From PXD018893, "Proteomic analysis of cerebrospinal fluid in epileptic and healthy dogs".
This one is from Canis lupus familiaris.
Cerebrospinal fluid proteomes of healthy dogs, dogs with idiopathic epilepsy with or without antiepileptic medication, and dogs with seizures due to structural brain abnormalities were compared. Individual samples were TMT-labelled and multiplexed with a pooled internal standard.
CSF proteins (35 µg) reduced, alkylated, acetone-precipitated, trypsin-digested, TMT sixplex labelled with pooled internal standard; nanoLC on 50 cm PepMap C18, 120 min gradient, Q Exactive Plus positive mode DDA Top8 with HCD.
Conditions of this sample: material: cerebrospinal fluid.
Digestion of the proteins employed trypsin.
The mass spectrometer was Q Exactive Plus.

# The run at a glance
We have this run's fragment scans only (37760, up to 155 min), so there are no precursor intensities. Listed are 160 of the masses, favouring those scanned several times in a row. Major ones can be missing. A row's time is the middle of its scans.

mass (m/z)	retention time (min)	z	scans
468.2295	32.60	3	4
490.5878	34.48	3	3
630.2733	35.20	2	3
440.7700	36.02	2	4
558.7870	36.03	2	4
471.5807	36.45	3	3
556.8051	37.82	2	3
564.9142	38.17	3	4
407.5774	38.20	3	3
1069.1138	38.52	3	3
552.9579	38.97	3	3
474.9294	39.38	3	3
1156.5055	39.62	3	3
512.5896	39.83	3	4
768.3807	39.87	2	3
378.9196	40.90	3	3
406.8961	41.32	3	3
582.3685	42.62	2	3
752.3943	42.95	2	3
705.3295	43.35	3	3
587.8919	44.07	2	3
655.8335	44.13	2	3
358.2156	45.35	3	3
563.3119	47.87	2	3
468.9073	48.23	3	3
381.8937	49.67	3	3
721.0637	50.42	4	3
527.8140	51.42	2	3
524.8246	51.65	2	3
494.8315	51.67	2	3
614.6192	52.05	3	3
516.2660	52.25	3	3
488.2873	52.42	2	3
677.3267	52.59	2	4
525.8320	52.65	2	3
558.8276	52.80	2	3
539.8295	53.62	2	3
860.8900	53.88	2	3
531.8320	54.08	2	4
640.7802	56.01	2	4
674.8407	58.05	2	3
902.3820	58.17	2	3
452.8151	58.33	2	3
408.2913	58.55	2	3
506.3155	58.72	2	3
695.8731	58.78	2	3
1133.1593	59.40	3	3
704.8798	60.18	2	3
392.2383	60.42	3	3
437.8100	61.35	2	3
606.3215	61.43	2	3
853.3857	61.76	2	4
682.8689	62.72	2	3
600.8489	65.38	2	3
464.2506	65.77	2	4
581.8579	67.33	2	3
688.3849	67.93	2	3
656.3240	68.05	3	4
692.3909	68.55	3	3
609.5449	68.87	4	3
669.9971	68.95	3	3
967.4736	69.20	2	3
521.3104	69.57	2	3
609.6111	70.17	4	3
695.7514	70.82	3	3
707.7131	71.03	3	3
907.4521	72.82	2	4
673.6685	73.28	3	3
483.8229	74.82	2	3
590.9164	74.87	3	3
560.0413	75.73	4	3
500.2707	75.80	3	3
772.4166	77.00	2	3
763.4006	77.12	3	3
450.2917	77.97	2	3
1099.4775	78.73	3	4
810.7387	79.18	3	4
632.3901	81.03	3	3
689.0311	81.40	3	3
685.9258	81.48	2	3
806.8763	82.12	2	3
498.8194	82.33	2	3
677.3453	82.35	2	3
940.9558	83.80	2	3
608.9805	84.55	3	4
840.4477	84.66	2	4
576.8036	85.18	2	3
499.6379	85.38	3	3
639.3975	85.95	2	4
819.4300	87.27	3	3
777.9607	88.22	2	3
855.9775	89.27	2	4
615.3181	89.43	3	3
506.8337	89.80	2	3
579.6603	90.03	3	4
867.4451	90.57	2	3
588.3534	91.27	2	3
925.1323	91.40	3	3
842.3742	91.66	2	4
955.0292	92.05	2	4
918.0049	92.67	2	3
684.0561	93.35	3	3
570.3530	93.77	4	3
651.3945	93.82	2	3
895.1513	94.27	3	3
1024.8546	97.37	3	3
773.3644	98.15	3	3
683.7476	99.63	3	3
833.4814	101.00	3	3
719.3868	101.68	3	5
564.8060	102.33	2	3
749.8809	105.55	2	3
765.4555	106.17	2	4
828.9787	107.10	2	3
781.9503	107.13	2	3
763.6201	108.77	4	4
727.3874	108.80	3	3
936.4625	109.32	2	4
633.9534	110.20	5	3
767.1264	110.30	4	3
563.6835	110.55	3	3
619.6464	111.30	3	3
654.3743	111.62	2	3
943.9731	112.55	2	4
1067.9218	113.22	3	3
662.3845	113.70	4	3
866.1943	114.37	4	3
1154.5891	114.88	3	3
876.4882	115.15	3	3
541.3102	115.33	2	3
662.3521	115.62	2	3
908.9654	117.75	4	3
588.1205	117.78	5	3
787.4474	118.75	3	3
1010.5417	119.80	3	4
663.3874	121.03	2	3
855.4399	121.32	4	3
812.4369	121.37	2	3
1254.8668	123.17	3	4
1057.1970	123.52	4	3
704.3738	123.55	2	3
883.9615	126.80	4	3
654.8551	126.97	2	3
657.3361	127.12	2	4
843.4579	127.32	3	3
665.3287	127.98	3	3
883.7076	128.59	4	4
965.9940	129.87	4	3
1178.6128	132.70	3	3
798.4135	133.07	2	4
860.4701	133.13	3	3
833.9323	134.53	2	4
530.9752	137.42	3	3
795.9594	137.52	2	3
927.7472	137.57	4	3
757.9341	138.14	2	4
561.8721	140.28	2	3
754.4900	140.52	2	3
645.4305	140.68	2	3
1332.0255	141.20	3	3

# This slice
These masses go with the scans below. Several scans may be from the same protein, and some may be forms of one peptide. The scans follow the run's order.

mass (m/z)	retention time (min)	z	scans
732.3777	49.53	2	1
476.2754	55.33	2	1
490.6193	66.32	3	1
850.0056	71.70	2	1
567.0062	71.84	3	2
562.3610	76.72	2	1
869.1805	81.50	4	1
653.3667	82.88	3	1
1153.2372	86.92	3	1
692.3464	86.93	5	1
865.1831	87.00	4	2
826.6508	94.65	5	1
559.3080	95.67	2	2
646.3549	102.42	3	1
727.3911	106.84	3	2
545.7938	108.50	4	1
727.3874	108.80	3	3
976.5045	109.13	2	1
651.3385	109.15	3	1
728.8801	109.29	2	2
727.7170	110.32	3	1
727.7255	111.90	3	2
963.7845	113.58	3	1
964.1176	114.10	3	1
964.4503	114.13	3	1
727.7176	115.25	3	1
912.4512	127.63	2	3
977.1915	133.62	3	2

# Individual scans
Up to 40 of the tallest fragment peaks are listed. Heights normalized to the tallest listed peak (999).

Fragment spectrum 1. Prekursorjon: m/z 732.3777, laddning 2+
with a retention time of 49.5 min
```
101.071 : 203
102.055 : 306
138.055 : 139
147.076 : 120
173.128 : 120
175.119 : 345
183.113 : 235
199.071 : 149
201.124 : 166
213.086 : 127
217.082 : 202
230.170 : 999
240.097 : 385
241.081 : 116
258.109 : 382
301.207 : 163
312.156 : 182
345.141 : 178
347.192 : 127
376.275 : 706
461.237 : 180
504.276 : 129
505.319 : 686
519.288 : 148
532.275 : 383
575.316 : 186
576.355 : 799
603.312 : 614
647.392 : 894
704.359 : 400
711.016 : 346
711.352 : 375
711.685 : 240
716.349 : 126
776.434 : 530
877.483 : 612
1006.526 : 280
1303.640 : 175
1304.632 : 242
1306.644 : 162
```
Marked peaks:
376.275: y1
505.319: y2
576.355: y3
647.392: y4
776.434: y5
877.483: y6
1006.526: y7
201.124: b2
183.113: b2-H2O
312.156: b3-H2O
173.128: a2
199.071: internal-SE-H2O
217.082: internal-SE
240.097: internal-EQ-H2O
258.109: internal-EQ
345.141: internal-SEQ
101.071: immonium Q
102.055: immonium E
230.170: whole tag
Candidates, best first:
#1 LSEQETEAAEK(+229.16) | 0.99
Source protein: Neuronal vesicle trafficking-associated protein 1 (A0A8C0SPL8)

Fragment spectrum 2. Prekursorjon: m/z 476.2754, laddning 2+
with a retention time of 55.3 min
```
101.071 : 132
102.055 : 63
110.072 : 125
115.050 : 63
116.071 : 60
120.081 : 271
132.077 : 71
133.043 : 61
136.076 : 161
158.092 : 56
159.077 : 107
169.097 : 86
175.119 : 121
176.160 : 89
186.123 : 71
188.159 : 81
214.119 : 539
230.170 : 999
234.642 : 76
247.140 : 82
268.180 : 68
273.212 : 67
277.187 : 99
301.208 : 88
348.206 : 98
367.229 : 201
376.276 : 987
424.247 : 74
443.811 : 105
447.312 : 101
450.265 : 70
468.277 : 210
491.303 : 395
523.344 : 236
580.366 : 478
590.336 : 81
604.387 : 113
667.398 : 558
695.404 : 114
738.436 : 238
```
Marked peaks:
376.276: y1
523.344: y2
580.366: y3
667.398: y4
738.436: y5
115.050: b2
214.119: b3
186.123: a3
159.077: internal-AS
120.081: immonium F
230.170: whole tag
Candidates, best first:
#1 GGVASGFK(+229.16) | 0.99
Source protein: Gelsolin (GSN, A0A8P0N6J4)

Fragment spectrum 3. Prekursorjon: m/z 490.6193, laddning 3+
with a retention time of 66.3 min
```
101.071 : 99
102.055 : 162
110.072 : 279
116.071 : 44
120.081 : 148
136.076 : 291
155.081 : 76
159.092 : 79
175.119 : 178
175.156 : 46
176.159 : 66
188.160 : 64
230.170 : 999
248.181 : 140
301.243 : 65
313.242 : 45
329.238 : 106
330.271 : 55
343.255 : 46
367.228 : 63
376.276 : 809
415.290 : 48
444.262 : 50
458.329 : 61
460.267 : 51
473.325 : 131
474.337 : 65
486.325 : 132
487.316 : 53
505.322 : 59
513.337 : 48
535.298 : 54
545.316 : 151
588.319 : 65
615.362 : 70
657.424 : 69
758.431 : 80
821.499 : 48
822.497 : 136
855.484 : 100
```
Marked peaks:
175.119: y1
460.267: y3
758.431: y6
855.484: y7
486.325: b3
615.362: b4
101.071: a2
458.329: a3
102.055: immonium E
159.092: immonium W
230.170: whole tag
Candidates, best first:
#1 AGK(+229.16)EPGLQVWR | 0.90
Source protein: Gelsolin (GSN, A0A8P0N6J4)

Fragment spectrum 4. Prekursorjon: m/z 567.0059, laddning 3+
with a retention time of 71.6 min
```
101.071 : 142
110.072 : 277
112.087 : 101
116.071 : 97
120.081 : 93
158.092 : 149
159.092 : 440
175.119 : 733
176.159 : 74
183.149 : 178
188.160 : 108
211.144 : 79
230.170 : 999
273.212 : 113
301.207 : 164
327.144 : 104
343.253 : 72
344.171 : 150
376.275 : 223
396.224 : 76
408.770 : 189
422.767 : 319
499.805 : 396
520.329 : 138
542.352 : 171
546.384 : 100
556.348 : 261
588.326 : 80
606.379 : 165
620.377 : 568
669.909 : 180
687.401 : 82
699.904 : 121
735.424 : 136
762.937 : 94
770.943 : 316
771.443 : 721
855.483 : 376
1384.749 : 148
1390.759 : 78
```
Marked peaks:
175.119: y1
588.326: y4
855.483: y7
699.904: y10++
301.207: b1
422.767: b4++
499.805: b6++
556.348: b7++
620.377: b8++
669.909: b9++
158.092: y1-NH3
344.171: y2-NH3
273.212: a1
396.224: internal-PGLQ
101.071: immonium Q
112.087: immonium R-NH3
159.092: immonium W
230.170: whole tag
Candidates, best first:
#1 (+229.16)-AGK(+229.16)EPGLQVWR | 0.99
Source protein: Gelsolin (GSN, A0A8P0N6J4)

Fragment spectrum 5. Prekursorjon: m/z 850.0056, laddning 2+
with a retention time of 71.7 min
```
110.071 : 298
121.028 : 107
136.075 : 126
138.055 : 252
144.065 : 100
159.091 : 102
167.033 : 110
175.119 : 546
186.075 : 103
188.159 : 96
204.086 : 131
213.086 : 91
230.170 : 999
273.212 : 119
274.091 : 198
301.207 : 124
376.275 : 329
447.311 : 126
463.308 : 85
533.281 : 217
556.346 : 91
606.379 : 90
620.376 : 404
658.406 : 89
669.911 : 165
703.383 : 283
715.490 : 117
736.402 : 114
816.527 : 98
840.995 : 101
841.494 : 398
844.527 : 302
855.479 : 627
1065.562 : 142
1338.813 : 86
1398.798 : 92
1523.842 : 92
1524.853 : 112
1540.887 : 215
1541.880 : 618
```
The same neutral mass as scan 4, at another charge and at about the same time. The peaks in common include that scan's b1, b7++, b8++, b9++, y1 and y7.
Marked peaks:
175.119: y1
855.479: y7
1398.798: y10
301.207: b1
715.490: b3
844.527: b4
556.346: b7++
620.376: b8++
1338.813: b9
669.911: b9++
273.212: a1
840.995: p-H2O++
841.494: p-NH3++
159.091: immonium W
230.170: whole tag
Candidates, best first:
#1 (+229.16)-AGK(+229.16)EPGLQVWR | 0.99
Source protein: Gelsolin (GSN, A0A8P0N6J4)

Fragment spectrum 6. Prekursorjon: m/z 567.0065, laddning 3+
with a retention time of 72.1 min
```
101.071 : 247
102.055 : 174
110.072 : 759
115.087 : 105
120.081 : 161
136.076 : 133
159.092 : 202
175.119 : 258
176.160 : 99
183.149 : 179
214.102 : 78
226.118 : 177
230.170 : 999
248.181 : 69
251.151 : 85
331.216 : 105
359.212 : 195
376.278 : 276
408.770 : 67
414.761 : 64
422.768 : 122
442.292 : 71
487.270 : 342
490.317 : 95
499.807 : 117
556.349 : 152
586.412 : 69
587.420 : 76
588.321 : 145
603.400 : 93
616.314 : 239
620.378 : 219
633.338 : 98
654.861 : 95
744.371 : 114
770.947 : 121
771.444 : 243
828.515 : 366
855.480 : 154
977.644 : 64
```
Same neutral mass as scan 5, in a different charge state and at about the same time. Recurring here: that scan's b7++, b8++, y1 and y7.
Marked peaks:
175.119: y1
588.321: y4
855.480: y7
422.768: b4++
499.807: b6++
556.349: b7++
620.378: b8++
101.071: immonium Q
102.055: immonium E
159.092: immonium W
230.170: whole tag
Candidates, best first:
#1 (+229.16)-AGK(+229.16)EPGLQVWR | 0.95
Source protein: Gelsolin (GSN, A0A8P0N6J4)

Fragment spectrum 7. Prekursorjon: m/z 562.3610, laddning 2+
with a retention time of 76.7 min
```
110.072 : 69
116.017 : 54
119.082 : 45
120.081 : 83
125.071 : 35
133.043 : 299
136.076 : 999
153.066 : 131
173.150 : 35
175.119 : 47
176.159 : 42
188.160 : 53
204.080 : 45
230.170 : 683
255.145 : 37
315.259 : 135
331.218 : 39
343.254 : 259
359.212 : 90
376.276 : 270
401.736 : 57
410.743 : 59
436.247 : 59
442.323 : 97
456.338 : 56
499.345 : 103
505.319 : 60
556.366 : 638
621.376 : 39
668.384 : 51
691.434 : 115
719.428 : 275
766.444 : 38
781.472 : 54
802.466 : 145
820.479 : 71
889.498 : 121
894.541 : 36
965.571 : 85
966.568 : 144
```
Marked peaks: no ion series assigned
Candidates, best first: no peptide assigned

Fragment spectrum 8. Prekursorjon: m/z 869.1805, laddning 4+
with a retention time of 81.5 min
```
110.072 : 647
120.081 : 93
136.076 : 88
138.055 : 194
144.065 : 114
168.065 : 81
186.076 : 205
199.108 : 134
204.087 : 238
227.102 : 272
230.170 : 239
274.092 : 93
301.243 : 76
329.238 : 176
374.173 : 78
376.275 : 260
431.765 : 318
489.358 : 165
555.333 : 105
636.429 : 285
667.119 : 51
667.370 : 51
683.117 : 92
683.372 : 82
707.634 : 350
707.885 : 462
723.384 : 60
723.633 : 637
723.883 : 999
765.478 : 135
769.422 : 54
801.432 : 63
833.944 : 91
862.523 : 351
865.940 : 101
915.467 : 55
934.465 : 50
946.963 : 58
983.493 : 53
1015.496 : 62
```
Marked peaks:
376.275: y1
489.358: y2
636.429: y3
862.523: y5
431.765: y5++
329.238: b1
555.333: b3
301.243: a1
138.055: oxonium HexNAc fragment
144.065: oxonium HexNAc fragment
168.065: oxonium HexNAc-2H2O
186.076: oxonium HexNAc-H2O
204.087: oxonium HexNAc
274.092: oxonium NeuAc-H2O
683.117: Y1++++
199.108: internal-PE-CO
227.102: internal-PE
374.173: internal-PEF
110.072: immonium H
120.081: immonium F
230.170: whole tag
683.372: Y1++++ isotope
Candidates, best first:
#1 (+229.16)-VPEARPSSM(+15.99)VVEHPEFLK(+229.16) plus O-linked sugar of composition HexNAc1Hex1NeuAc2 (+947.323 Da), site not determined | 0.90
Source protein: Gelsolin (GSN, A0A8P0N6J4)

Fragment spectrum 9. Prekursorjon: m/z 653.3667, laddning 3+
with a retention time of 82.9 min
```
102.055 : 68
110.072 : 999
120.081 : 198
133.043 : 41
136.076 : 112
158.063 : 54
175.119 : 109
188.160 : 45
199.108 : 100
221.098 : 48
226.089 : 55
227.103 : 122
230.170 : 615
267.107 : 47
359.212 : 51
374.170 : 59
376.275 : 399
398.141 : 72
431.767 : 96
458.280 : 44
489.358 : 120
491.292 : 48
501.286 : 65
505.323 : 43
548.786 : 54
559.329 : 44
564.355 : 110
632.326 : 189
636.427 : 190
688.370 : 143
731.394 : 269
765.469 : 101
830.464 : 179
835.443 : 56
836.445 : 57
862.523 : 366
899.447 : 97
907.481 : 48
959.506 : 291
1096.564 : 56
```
Marked peaks:
376.275: y1
489.358: y2
636.427: y3
765.469: y4
862.523: y5
431.767: y5++
501.286: b3
632.326: b4
731.394: b5
830.464: b6
959.506: b7
1096.564: b8
548.786: b8++
491.292: y6-H2O++
199.108: internal-PE-CO
227.103: internal-PE
267.107: internal-EH
374.170: internal-PEF
102.055: immonium E
110.072: immonium H
120.081: immonium F
230.170: whole tag
Candidates, best first:
#1 (+229.16)-PSSMVVEHPEFLK(+229.16) | 0.99
Source protein: Gelsolin (GSN, A0A8P0N6J4)

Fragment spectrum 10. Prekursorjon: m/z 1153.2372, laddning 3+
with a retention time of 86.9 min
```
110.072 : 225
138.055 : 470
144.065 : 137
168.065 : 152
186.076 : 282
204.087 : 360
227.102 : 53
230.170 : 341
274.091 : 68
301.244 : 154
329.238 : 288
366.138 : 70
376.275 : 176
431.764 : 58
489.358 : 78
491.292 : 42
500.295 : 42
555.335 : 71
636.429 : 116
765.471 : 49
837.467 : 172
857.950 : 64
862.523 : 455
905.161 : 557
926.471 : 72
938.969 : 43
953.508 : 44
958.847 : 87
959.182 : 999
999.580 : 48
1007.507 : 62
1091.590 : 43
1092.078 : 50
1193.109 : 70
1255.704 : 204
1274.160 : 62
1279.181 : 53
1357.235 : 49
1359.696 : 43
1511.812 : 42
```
Marked peaks:
376.275: y1
489.358: y2
636.429: y3
765.471: y4
862.523: y5
431.764: y5++
999.580: y6
500.295: y6++
1091.590: y17++
329.238: b1
555.335: b3
1511.812: b12
491.292: y6-H2O++
301.244: a1
138.055: oxonium HexNAc fragment
144.065: oxonium HexNAc fragment
168.065: oxonium HexNAc-2H2O
186.076: oxonium HexNAc-H2O
204.087: oxonium HexNAc
274.091: oxonium NeuAc-H2O
366.138: oxonium HexHexNAc
837.467: Y0+++
905.161: Y1+++
1255.704: Y0++
1357.235: Y1++
227.102: internal-PE
110.072: immonium H
230.170: whole tag
Candidates, best first:
#1 (+229.16)-VPEARPSSMVVEHPEFLK(+229.16) + O-linked sugar of composition HexNAc1Hex1NeuAc2 (+947.323 Da) (site open) | 0.90
Source protein: Gelsolin (GSN, A0A8P0N6J4)

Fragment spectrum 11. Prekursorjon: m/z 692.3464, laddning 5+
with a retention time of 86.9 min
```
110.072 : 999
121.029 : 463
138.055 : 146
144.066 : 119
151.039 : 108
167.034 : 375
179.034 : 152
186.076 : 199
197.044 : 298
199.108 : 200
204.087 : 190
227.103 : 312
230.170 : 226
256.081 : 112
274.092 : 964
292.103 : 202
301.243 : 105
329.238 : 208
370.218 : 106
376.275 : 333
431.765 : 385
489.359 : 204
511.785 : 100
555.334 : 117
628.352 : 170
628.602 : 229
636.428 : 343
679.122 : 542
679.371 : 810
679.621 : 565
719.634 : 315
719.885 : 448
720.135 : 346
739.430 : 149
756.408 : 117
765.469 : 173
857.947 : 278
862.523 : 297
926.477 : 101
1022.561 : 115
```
Marked peaks:
376.275: y1
489.359: y2
636.428: y3
765.469: y4
862.523: y5
431.765: y5++
329.238: b1
555.334: b3
756.408: b12++
301.243: a1
138.055: oxonium HexNAc fragment
144.066: oxonium HexNAc fragment
186.076: oxonium HexNAc-H2O
204.087: oxonium HexNAc
274.092: oxonium NeuAc-H2O
292.103: oxonium NeuAc
628.352: Y0++++
679.122: Y1++++
199.108: internal-PE-CO
227.103: internal-PE
110.072: immonium H
230.170: whole tag
628.602: Y0++++ isotope
679.371: Y1++++ isotope
679.621: Y1++++ 2nd isotope
Candidates, best first:
#1 (+229.16)-VPEARPSSMVVEHPEFLK(+229.16) + O-linked sugar of composition HexNAc1Hex1NeuAc2 (+947.323 Da) (site open) | 0.90
Source protein: Gelsolin (GSN, A0A8P0N6J4)

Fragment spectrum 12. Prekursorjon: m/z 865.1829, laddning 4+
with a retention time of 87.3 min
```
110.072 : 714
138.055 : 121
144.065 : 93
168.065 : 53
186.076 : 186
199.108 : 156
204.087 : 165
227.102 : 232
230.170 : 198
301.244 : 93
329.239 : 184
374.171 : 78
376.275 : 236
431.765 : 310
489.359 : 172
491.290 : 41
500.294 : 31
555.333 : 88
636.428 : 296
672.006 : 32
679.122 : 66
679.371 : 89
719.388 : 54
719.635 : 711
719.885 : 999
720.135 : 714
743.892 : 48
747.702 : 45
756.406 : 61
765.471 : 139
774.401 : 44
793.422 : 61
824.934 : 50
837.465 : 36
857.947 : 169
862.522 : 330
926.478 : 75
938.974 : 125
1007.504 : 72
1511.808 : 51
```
Marked peaks:
376.275: y1
489.359: y2
636.428: y3
765.471: y4
862.522: y5
431.765: y5++
500.294: y6++
329.239: b1
555.333: b3
1511.808: b12
756.406: b12++
824.934: b13++
491.290: y6-H2O++
301.244: a1
138.055: oxonium HexNAc fragment
144.065: oxonium HexNAc fragment
168.065: oxonium HexNAc-2H2O
186.076: oxonium HexNAc-H2O
204.087: oxonium HexNAc
679.122: Y1++++
837.465: Y0+++
199.108: internal-PE-CO
227.102: internal-PE
374.171: internal-PEF
110.072: immonium H
230.170: whole tag
679.371: Y1++++ isotope
Candidates, best first:
#1 (+229.16)-VPEARPSSMVVEHPEFLK(+229.16), carrying O-linked sugar of composition HexNAc1Hex1NeuAc2 (+947.323 Da) at an undetermined site | 0.90
Source protein: Gelsolin (GSN, A0A8P0N6J4)

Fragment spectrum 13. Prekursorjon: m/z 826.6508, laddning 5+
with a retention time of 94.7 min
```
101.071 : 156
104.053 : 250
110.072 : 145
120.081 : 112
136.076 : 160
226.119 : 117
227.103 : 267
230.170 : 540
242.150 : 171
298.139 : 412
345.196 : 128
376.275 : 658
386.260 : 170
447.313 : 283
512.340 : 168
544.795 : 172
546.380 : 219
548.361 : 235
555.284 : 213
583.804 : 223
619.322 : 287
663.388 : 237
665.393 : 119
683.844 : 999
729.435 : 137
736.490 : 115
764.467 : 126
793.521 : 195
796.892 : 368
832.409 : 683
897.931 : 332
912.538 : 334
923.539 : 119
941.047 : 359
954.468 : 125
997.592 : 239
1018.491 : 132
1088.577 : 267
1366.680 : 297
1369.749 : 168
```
Marked peaks:
376.275: y1
447.313: y2
548.361: y3
663.388: y4
1088.577: y9
544.795: y9++
1369.749: y12
912.538: y14++
941.047: y15++
997.592: y16++
665.393: b4
764.467: b5
583.804: b9++
619.322: b10++
1366.680: b11
683.844: b11++
796.892: b13++
832.409: b14++
897.931: b15++
954.468: b16++
226.119: internal-PAG
227.103: internal-EP
242.150: internal-LQ
298.139: internal-AEP
512.340: internal-GPK(+229.16)
736.490: internal-PK(+229.16)PAL
101.071: immonium Q
104.053: immonium M
110.072: immonium H
230.170: whole tag
Candidates, best first:
#1 (+229.16)-AQVHVSEEGAEPEAMLQVLGPK(+229.16)PALPAGAEDTAK(+229.16) with an M+1 precursor | 0.99
Source protein: Gelsolin (GSN, A0A8P0N6J4)

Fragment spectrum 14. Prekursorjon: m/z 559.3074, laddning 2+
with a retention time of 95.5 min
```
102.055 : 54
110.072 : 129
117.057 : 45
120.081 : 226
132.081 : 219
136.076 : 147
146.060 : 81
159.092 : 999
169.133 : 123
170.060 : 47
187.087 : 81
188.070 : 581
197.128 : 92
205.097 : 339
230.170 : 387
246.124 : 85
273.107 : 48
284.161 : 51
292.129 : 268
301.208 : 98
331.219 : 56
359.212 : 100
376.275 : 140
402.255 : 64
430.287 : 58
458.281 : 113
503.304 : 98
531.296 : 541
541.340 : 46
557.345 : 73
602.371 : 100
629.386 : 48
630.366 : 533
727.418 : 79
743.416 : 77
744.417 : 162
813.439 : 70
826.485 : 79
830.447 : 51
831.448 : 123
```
Marked peaks:
205.097: y1
292.129: y2
301.208: b1
402.255: b2
531.296: b3
630.366: b4
727.418: b5
826.485: b6
187.087: y1-H2O
503.304: a3
602.371: a4
169.133: internal-VP-CO
197.128: internal-VP
284.161: internal-PVS
102.055: immonium E
159.092: immonium W
230.170: whole tag
Candidates, best first:
#1 (+229.16)-ATEVPVSW | 0.99
Source protein: Gelsolin (GSN, A0A8P0N6J4)

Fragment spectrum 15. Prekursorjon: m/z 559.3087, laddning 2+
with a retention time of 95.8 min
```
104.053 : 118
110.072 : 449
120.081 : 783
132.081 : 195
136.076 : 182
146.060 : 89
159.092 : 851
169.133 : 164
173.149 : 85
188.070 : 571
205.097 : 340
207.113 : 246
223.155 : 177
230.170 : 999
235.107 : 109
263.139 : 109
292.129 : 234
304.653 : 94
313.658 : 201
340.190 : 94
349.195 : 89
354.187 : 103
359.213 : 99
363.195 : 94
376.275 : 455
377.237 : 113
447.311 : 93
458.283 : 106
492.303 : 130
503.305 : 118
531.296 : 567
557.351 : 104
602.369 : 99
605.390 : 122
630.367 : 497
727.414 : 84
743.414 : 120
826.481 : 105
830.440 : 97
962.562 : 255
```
Same precursor as scan 14 and at about the same time. Shared peaks include scan 14's b3, b4, b5, b6, y1 and y2.
Marked peaks:
205.097: y1
292.129: y2
531.296: b3
630.367: b4
727.414: b5
826.481: b6
503.305: a3
602.369: a4
159.092: immonium W
230.170: whole tag
Candidates, best first:
#1 (+229.16)-ATEVPVSW | 0.98
Source protein: Gelsolin (GSN, A0A8P0N6J4)

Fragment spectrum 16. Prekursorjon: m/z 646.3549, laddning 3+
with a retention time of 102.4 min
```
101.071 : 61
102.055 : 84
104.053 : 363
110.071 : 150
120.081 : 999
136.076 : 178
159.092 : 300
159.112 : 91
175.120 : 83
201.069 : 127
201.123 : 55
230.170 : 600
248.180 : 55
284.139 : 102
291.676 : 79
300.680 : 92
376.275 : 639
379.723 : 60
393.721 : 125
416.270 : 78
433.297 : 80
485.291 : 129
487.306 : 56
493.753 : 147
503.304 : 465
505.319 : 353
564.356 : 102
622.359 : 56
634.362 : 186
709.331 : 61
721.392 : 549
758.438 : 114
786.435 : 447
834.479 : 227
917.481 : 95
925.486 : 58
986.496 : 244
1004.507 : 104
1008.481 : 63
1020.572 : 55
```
Marked peaks:
376.275: y1
505.319: y2
634.362: y3
721.392: y4
834.479: y5
1020.572: y7
416.270: b2
503.304: b3
786.435: b5
917.481: b6
1004.507: b7
487.306: y2-H2O
485.291: b3-H2O
986.496: b7-H2O
758.438: a5
201.123: internal-LS
284.139: internal-PW
102.055: immonium E
104.053: immonium M
159.092: immonium W
230.170: whole tag
Candidates, best first:
#1 (+229.16)-SVSPWMSVLSEEK(+229.16) | 0.99
Source protein: Neuronal vesicle trafficking-associated protein 1 (A0A8C0SPL8)

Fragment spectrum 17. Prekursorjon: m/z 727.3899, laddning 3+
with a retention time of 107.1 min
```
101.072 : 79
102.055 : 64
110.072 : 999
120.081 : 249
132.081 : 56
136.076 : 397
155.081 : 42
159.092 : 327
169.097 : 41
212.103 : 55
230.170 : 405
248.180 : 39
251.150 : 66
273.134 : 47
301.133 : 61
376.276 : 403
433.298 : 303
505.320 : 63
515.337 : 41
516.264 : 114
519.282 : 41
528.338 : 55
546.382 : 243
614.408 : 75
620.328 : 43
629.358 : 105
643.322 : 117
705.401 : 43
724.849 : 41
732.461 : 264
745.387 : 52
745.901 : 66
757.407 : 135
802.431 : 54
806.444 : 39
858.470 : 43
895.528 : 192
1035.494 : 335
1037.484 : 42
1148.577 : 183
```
Marked peaks:
376.276: y1
433.298: y2
546.382: y3
732.461: y4
895.528: y5
516.264: b3
757.407: b5
1035.494: b7
1148.577: b8
643.322: b9++
724.849: b10++
251.150: internal-LH
101.072: immonium Q
110.072: immonium H
136.076: immonium Y
159.092: immonium W
230.170: whole tag
Candidates, best first:
#1 (+229.16)-N(+0.98)GNLQYDLHYWLGK(+229.16) | 0.85
#2 (+229.16)-NGN(+0.98)LQYDLHYWLGK(+229.16) | 0.10
Source protein: Gelsolin (GSN, A0A8P0N6J4)

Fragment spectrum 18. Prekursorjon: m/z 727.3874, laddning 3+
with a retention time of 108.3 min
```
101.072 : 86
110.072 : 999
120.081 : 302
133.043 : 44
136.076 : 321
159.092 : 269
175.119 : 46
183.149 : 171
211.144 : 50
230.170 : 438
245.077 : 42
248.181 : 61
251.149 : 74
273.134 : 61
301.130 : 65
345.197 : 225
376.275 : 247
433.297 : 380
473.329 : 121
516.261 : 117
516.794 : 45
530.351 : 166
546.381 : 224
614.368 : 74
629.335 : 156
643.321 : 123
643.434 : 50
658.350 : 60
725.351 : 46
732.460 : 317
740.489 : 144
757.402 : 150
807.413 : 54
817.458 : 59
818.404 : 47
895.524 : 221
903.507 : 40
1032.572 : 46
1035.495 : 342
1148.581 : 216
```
Same precursor as scan 17. Shared peaks include that scan's b7, b8, b9++, y1, y2, y3, y4 and y5.
Marked peaks:
376.275: y1
433.297: y2
546.381: y3
732.460: y4
895.524: y5
1032.572: y6
516.794: y6++
345.197: b1
516.261: b3
757.402: b5
1035.495: b7
1148.581: b8
643.321: b9++
251.149: internal-LH
273.134: internal-HY-CO
301.130: internal-HY
101.072: immonium Q
110.072: immonium H
136.076: immonium Y
159.092: immonium W
230.170: whole tag
Candidates, best first:
#1 (+229.16)-N(+0.98)GNLQYDLHYWLGK(+229.16) | 0.99
Source protein: Gelsolin (GSN, A0A8P0N6J4)

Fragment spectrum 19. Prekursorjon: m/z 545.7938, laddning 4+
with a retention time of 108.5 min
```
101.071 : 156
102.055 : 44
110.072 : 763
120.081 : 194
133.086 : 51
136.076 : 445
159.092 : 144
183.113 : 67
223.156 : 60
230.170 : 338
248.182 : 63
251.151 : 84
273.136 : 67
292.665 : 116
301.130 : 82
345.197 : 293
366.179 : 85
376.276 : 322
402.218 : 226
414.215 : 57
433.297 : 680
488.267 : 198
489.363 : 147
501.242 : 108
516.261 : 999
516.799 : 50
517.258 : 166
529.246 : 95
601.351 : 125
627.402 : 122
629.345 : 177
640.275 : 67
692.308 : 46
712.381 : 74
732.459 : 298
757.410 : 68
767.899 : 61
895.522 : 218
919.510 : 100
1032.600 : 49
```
Same neutral mass as scan 17, at another charge. Shared peaks include scan 17's b3, b5, y1, y2, y4 and y5.
Marked peaks:
376.276: y1
433.297: y2
732.459: y4
895.522: y5
516.799: y6++
712.381: y9++
345.197: b1
402.218: b2
516.261: b3
629.345: b4
757.410: b5
767.899: y10-NH3++
488.267: a3
601.351: a4
223.156: internal-LH-CO
251.151: internal-LH
273.136: internal-HY-CO
301.130: internal-HY
366.179: internal-DLH
414.215: internal-LHY
101.071: immonium Q
110.072: immonium H
136.076: immonium Y
159.092: immonium W
230.170: whole tag
Candidates, best first:
#1 (+229.16)-N(+0.98)GNLQYDLHYWLGK(+229.16) | 0.99
Source protein: Gelsolin (GSN, A0A8P0N6J4)

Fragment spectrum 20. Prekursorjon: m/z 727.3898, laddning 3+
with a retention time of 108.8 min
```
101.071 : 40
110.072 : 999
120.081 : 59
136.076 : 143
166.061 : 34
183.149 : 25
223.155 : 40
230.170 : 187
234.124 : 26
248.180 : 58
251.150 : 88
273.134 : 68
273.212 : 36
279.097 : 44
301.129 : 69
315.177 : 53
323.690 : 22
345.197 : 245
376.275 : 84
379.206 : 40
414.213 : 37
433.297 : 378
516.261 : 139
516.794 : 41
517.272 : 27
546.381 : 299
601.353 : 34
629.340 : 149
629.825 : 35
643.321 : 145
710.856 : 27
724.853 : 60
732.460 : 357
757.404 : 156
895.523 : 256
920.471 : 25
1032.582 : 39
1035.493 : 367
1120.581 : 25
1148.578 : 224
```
Same precursor as scan 17, but 2 min later. Recurring here: that scan's b8, b9++, b10++, y1, y2, y3, y4 and y5.
Marked peaks:
376.275: y1
433.297: y2
546.381: y3
732.460: y4
895.523: y5
1032.582: y6
516.794: y6++
345.197: b1
516.261: b3
629.340: b4
757.404: b5
920.471: b6
1035.493: b7
1148.578: b8
643.321: b9++
724.853: b10++
601.353: a4
1120.581: a8
223.155: internal-LH-CO
251.150: internal-LH
273.134: internal-HY-CO
279.097: internal-YD
301.129: internal-HY
414.213: internal-LHY
101.071: immonium Q
110.072: immonium H
136.076: immonium Y
230.170: whole tag
Candidates, best first:
#1 (+229.16)-N(+0.98)GNLQYDLHYWLGK(+229.16) | 0.99
Source protein: Gelsolin (GSN, A0A8P0N6J4)

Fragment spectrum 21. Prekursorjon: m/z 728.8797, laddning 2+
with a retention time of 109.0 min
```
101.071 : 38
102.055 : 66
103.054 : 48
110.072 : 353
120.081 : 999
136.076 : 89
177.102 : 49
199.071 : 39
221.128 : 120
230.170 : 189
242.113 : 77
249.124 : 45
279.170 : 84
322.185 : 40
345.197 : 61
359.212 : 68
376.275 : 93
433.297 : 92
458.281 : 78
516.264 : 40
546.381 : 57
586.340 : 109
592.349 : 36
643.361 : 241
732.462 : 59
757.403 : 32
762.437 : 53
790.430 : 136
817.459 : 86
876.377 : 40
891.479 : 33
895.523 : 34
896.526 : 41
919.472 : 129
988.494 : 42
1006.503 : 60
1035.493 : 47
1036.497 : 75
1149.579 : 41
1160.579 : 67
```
Marked peaks:
279.170: y2
359.212: b1
458.281: b2
586.340: b3
643.361: b4
790.430: b5
919.472: b6
1006.503: b7
988.494: b7-H2O
1160.579: b9-H2O
762.437: a5
891.479: a6
221.128: internal-TF-CO
249.124: internal-TF
101.071: immonium Q
102.055: immonium E
120.081: immonium F
230.170: whole tag
Candidates, best first:
#1 (+229.16)-EVQGFESATFL | 0.99
Source protein: Gelsolin (GSN, A0A8P0N6J4)

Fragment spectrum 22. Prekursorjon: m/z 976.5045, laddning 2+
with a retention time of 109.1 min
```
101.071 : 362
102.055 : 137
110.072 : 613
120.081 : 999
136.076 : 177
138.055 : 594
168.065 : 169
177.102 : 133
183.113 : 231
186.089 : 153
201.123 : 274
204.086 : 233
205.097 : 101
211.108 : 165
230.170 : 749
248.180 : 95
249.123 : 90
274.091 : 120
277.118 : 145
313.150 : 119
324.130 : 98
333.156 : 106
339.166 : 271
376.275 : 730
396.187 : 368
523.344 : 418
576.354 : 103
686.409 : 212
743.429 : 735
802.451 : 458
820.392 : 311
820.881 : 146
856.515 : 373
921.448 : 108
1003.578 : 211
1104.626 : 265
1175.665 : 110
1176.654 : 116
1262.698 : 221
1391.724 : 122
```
Marked peaks:
376.275: y1
523.344: y2
686.409: y3
743.429: y4
856.515: y5
1003.578: y6
1104.626: y7
1175.665: y8
1262.698: y9
211.108: b2-H2O
339.166: b3-H2O
396.187: b4-H2O
102.055: a1
201.123: a2
177.102: internal-GF-CO
186.089: internal-QG
205.097: internal-GF
249.123: internal-TF
277.118: internal-FE
333.156: internal-QGF
101.071: immonium Q
120.081: immonium F
136.076: immonium Y
230.170: whole tag
Candidates, best first:
#1 EVQGFESATFLGYFK(+229.16) | 0.99
Source protein: Gelsolin (GSN, A0A8P0N6J4)

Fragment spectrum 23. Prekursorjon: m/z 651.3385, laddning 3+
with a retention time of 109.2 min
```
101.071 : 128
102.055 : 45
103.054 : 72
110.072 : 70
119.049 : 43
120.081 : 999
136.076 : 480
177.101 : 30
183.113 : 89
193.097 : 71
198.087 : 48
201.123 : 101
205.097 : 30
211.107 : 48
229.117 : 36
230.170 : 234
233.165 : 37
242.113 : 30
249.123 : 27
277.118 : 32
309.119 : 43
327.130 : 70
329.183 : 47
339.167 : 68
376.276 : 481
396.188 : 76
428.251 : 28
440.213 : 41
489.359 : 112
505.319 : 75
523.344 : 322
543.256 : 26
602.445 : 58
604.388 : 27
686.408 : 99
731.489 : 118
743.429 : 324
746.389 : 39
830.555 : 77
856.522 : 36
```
The same neutral mass as scan 22, at another charge and at about the same time. Shared peaks include that scan's y1, y2, y3 and y4.
Marked peaks:
376.276: y1
523.344: y2
686.408: y3
743.429: y4
229.117: b2
211.107: b2-H2O
339.167: b3-H2O
396.188: b4-H2O
543.256: b5-H2O
102.055: a1
201.123: a2
329.183: a3
177.101: internal-GF-CO
205.097: internal-GF
249.123: internal-TF
277.118: internal-FE
101.071: immonium Q
120.081: immonium F
136.076: immonium Y
230.170: whole tag
Candidates, best first:
#1 EVQGFESATFLGYFK(+229.16) | 0.90
Source protein: Gelsolin (GSN, A0A8P0N6J4)

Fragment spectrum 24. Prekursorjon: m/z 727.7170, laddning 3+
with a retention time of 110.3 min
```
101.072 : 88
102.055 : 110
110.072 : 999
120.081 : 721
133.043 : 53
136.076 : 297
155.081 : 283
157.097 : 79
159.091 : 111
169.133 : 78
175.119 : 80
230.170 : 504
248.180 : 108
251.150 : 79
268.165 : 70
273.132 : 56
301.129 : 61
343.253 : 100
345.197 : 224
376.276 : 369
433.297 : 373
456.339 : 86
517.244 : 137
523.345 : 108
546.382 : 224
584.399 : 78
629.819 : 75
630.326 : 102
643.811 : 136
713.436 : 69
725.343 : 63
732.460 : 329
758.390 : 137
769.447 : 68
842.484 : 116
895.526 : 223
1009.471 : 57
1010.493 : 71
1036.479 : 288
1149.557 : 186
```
Against scan 17, this peptide measures about 0.98 Da heavier. Recurring here: that scan's y1, y2, y3, y4 and y5. Shifted by that mass, divided by the ion's charge: scan 17's b3 to 517.244, b5 to 758.390, b7 to 1036.479, b8 to 1149.557, b9++ to 643.811.
Marked peaks:
376.276: y1
433.297: y2
546.382: y3
732.460: y4
895.526: y5
345.197: b1
517.244: b3
630.326: b4
758.390: b5
1036.479: b7
1149.557: b8
643.811: b9++
725.343: b10++
251.150: internal-LH
273.132: internal-HY-CO
301.129: internal-HY
101.072: immonium Q
110.072: immonium H
136.076: immonium Y
159.091: immonium W
230.170: whole tag
Candidates, best first:
#1 (+229.16)-N(+0.98)GN(+0.98)LQYDLHYWLGK(+229.16) | 0.99
Source protein: Gelsolin (GSN, A0A8P0N6J4)

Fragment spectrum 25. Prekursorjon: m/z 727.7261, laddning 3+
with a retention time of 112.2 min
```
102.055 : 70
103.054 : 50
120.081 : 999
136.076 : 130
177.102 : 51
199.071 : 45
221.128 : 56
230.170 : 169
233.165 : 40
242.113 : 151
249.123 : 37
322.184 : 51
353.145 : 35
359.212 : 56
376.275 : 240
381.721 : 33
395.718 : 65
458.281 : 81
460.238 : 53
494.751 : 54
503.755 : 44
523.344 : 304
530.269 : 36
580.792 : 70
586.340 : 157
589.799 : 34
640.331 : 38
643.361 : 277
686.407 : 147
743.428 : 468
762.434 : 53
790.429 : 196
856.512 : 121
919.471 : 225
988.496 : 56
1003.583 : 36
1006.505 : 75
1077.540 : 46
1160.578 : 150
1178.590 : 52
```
Relative to scan 22, the neutral mass is about 229.16 Da heavier. Shared peaks include scan 22's y1, y2, y3, y4, y5 and y6.
Marked peaks:
376.275: y1
523.344: y2
686.407: y3
743.428: y4
856.512: y5
1003.583: y6
359.212: b1
458.281: b2
586.340: b3
643.361: b4
790.429: b5
919.471: b6
1006.505: b7
1077.540: b8
1178.590: b9
988.496: b7-H2O
1160.578: b9-H2O
762.434: a5
221.128: internal-TF-CO
249.123: internal-TF
102.055: immonium E
120.081: immonium F
136.076: immonium Y
230.170: whole tag
Candidates, best first:
#1 (+229.16)-EVQGFESATFLGYFK(+229.16) | 0.99
Source protein: Gelsolin (GSN, A0A8P0N6J4)

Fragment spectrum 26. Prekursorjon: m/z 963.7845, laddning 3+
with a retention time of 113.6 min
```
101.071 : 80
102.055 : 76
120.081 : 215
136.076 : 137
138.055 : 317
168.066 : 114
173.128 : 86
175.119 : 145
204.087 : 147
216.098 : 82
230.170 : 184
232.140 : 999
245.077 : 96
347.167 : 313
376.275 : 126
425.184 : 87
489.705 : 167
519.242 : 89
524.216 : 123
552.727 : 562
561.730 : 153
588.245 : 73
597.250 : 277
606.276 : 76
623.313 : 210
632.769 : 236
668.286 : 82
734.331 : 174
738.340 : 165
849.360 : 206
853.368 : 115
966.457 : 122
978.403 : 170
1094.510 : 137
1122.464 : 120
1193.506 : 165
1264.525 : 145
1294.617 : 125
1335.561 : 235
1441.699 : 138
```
Marked peaks:
175.119: y1
232.140: y2
347.167: y3
623.313: y5
738.340: y6
853.368: y7
966.457: y8
1094.510: y9
1294.617: y11
1441.699: y12
519.242: b2
606.276: b3
734.331: b4
849.360: b5
978.403: b6
1122.464: b8
1193.506: b9
1264.525: b10
1335.561: b11
216.098: internal-SQ
245.077: internal-DE
101.071: immonium Q
102.055: immonium E
120.081: immonium F
136.076: immonium Y
230.170: whole tag
Candidates, best first:
#1 (+229.16)-EC(+57.02)SQDESGAAAIFTVQLDDYLN(+0.98)GR | 0.98
Source protein: Gelsolin (GSN, A0A8P0N6J4)

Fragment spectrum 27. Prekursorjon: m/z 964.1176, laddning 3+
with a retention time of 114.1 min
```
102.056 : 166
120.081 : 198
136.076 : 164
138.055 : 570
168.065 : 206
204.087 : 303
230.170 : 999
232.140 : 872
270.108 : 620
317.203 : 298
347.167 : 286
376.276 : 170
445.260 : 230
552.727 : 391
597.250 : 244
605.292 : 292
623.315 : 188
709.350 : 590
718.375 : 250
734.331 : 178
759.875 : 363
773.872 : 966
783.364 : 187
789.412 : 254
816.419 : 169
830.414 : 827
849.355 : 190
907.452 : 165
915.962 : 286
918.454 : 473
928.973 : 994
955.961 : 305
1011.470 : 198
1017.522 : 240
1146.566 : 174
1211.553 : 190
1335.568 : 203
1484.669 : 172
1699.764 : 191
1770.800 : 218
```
Marked peaks:
232.140: y2
347.167: y3
623.315: y5
734.331: b4
849.355: b5
1335.568: b11
102.056: immonium E
120.081: immonium F
136.076: immonium Y
230.170: whole tag
Candidates, best first:
#1 (+229.16)-EC(+57.02)SQDESGAAAIFTVQLDDYLN(+0.98)GR with an M+1 precursor | 0.80
#2 another sequence or form | 0.20
Source protein: Gelsolin (GSN, A0A8P0N6J4), if the peptide is right

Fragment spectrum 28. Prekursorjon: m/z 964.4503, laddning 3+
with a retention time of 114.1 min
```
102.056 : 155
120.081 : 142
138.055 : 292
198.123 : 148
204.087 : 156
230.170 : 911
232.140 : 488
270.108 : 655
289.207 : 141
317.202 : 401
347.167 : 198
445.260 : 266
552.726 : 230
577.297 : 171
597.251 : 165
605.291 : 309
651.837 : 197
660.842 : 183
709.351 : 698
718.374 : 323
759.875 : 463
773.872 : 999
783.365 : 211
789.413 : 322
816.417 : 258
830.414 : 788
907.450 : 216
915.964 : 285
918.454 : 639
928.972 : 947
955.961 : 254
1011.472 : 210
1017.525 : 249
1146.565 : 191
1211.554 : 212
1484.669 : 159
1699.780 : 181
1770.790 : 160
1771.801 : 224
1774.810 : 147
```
Marked peaks:
232.140: y2
347.167: y3
102.056: immonium E
120.081: immonium F
230.170: whole tag
Candidates, best first:
#1 (+229.16)-EC(+57.02)SQDESGAAAIFTVQLDDYLN(+0.98)GR with an M+2 precursor | 0.60
#2 another sequence or form | 0.40
Source protein: Gelsolin (GSN, A0A8P0N6J4), if the peptide is right

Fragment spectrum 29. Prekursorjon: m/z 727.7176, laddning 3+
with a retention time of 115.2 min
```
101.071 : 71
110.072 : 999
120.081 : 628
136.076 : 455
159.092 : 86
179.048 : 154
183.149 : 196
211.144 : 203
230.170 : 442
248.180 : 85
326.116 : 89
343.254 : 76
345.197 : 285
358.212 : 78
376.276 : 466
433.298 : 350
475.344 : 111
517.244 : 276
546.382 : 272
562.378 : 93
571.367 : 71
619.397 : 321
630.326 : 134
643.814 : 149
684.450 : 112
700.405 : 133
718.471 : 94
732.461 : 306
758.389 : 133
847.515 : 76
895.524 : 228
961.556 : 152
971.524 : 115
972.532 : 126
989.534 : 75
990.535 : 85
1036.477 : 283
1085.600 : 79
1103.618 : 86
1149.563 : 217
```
Same precursor as scan 24, but 5 min later. Shared peaks include that scan's b7, b8, b9++, y1, y2, y3, y4 and y5.
Marked peaks:
376.276: y1
433.298: y2
546.382: y3
732.461: y4
895.524: y5
345.197: b1
517.244: b3
630.326: b4
758.389: b5
1036.477: b7
1149.563: b8
643.814: b9++
101.071: immonium Q
110.072: immonium H
136.076: immonium Y
159.092: immonium W
230.170: whole tag
Candidates, best first:
#1 (+229.16)-N(+0.98)GN(+0.98)LQYDLHYWLGK(+229.16) | 0.99
Source protein: Gelsolin (GSN, A0A8P0N6J4)

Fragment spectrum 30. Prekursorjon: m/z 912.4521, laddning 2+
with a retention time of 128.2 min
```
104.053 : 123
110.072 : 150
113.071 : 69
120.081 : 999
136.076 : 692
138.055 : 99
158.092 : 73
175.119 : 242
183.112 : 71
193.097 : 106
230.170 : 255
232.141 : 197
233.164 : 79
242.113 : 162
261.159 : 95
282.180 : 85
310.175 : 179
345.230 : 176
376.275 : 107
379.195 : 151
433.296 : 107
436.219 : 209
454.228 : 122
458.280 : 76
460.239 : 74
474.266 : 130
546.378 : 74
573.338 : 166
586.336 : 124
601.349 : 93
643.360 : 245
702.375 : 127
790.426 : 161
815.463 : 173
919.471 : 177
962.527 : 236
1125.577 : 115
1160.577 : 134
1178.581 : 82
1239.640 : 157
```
Compared with scan 25, the neutral mass is about 357.27 Da lighter. The peaks in common include scan 25's b2, b3, b4, b5, b6 and b9.
Marked peaks:
458.280: b2
586.336: b3
643.360: b4
790.426: b5
919.471: b6
1178.581: b9
1160.577: b9-H2O
120.081: immonium F
136.076: immonium Y
230.170: whole tag
Candidates, best first:
#1 (+229.16)-EVQGFESATFLGYF | 0.70
#2 another sequence or form | 0.30
Source protein: Gelsolin (GSN, A0A8P0N6J4), if the peptide is right

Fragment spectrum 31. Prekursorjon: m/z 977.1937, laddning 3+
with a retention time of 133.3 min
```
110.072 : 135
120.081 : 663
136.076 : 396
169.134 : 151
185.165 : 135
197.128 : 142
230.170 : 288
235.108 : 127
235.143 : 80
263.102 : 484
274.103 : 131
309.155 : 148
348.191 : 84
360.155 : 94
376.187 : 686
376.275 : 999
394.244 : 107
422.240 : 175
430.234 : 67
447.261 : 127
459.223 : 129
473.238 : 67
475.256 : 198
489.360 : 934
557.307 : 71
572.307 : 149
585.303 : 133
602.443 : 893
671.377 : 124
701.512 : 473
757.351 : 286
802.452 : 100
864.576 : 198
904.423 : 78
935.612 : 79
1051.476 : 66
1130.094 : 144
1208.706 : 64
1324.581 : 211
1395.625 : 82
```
Marked peaks:
376.275: y1
489.360: y2
602.443: y3
701.512: y4
864.576: y5
935.612: y6
1208.706: y9
1130.094: y18++
263.102: b2
376.187: b3
475.256: b4
572.307: b5
671.377: b6
235.108: a2
348.191: a3
447.261: a4
169.134: internal-VP-CO
197.128: internal-VP
274.103: internal-TGD
309.155: internal-PPN
422.240: internal-PPNL
585.303: internal-PPNLY
120.081: immonium F
136.076: immonium Y
230.170: whole tag
Candidates, best first:
#1 FDLVPVPPNLYGDFFTGDAYVILK(+229.16) | 0.99
Source protein: Gelsolin (GSN, A0A8P0N6J4)

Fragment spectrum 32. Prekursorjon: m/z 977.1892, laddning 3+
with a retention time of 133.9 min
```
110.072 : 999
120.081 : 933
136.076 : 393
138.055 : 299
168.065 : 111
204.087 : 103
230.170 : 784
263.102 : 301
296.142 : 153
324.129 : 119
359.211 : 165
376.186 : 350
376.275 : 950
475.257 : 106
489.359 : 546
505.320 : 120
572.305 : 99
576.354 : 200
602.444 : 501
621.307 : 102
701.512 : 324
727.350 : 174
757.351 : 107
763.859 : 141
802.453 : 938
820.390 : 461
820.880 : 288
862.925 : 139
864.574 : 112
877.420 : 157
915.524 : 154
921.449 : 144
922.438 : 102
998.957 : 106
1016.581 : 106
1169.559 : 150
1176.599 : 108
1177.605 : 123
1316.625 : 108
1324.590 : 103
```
Same precursor as scan 31. Recurring here: scan 31's b3, b4, b5, y1, y2, y3, y4 and y5.
Marked peaks:
376.275: y1
489.359: y2
602.444: y3
701.512: y4
864.574: y5
263.102: b2
376.186: b3
475.257: b4
572.305: b5
120.081: immonium F
136.076: immonium Y
230.170: whole tag
Candidates, best first:
#1 FDLVPVPPNLYGDFFTGDAYVILK(+229.16) | 0.90
Source protein: Gelsolin (GSN, A0A8P0N6J4)

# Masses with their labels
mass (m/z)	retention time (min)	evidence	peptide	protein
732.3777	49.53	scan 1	LSEQETEAAEK(+229.16)	Neuronal vesicle trafficking-associated protein 1 (A0A8C0SPL8)
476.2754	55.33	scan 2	GGVASGFK(+229.16)	GSN
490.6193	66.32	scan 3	AGK(+229.16)EPGLQVWR	GSN
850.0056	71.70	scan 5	(+229.16)-AGK(+229.16)EPGLQVWR	GSN
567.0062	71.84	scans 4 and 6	(+229.16)-AGK(+229.16)EPGLQVWR	GSN
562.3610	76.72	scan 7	unlabelled	-
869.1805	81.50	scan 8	(+229.16)-VPEARPSSM(+15.99)VVEHPEFLK(+229.16) + O-linked sugar of composition HexNAc1Hex1NeuAc2 (+947.323 Da) (site open)	GSN
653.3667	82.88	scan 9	(+229.16)-PSSMVVEHPEFLK(+229.16)	GSN
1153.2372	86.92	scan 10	(+229.16)-VPEARPSSMVVEHPEFLK(+229.16) with O-linked sugar of composition HexNAc1Hex1NeuAc2 (+947.323 Da); the site is not settled	GSN
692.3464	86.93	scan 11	(+229.16)-VPEARPSSMVVEHPEFLK(+229.16) + O-linked sugar of composition HexNAc1Hex1NeuAc2 (+947.323 Da) (site open)	GSN
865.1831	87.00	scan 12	(+229.16)-VPEARPSSMVVEHPEFLK(+229.16) with O-linked sugar of composition HexNAc1Hex1NeuAc2 (+947.323 Da) (unlocalised)	GSN
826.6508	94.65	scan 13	(+229.16)-AQVHVSEEGAEPEAMLQVLGPK(+229.16)PALPAGAEDTAK(+229.16) with an M+1 precursor	GSN
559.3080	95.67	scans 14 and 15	(+229.16)-ATEVPVSW	GSN
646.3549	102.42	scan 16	(+229.16)-SVSPWMSVLSEEK(+229.16)	Neuronal vesicle trafficking-associated protein 1 (A0A8C0SPL8)
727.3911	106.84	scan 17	(+229.16)-N(+0.98)GNLQYDLHYWLGK(+229.16) (site uncertain)	GSN
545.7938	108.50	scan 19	(+229.16)-N(+0.98)GNLQYDLHYWLGK(+229.16)	GSN
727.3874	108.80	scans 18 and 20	(+229.16)-N(+0.98)GNLQYDLHYWLGK(+229.16)	GSN
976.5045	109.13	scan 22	EVQGFESATFLGYFK(+229.16)	GSN
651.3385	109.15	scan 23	EVQGFESATFLGYFK(+229.16)	GSN
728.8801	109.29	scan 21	(+229.16)-EVQGFESATFL	GSN
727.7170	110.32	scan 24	(+229.16)-N(+0.98)GN(+0.98)LQYDLHYWLGK(+229.16)	GSN
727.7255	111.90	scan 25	(+229.16)-EVQGFESATFLGYFK(+229.16)	GSN
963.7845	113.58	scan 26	(+229.16)-EC(+57.02)SQDESGAAAIFTVQLDDYLN(+0.98)GR	GSN
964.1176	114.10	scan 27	(+229.16)-EC(+57.02)SQDESGAAAIFTVQLDDYLN(+0.98)GR with an M+1 precursor (uncertain)	GSN, if the peptide is right
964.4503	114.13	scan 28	(+229.16)-EC(+57.02)SQDESGAAAIFTVQLDDYLN(+0.98)GR with an M+2 precursor (uncertain)	GSN, if the peptide is right
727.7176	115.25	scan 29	(+229.16)-N(+0.98)GN(+0.98)LQYDLHYWLGK(+229.16)	GSN
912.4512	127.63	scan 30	(+229.16)-EVQGFESATFLGYF (uncertain)	GSN, if the peptide is right
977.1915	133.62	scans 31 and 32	FDLVPVPPNLYGDFFTGDAYVILK(+229.16)	GSN

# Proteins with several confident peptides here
- Scans 1 and 16: 2 peptides of Neuronal vesicle trafficking-associated protein 1 (A0A8C0SPL8). These scans cover residues 489-512 of its 515 residues.
- Scans 2, 3, 4, 5, 6, 8, 9, 10, 11, 12, 13, 14, 15, 17, 18, 19, 20, 21, 22, 23, 24, 25, 26, 29, 31 and 32: 11 peptides of Gelsolin (GSN, A0A8P0N6J4). These scans cover residues 41-69, 73-96, 102-139, 145-159, 167-174, 197-204 and 253-286 of its 779 residues. Scans 27, 28 and 30 may belong here too.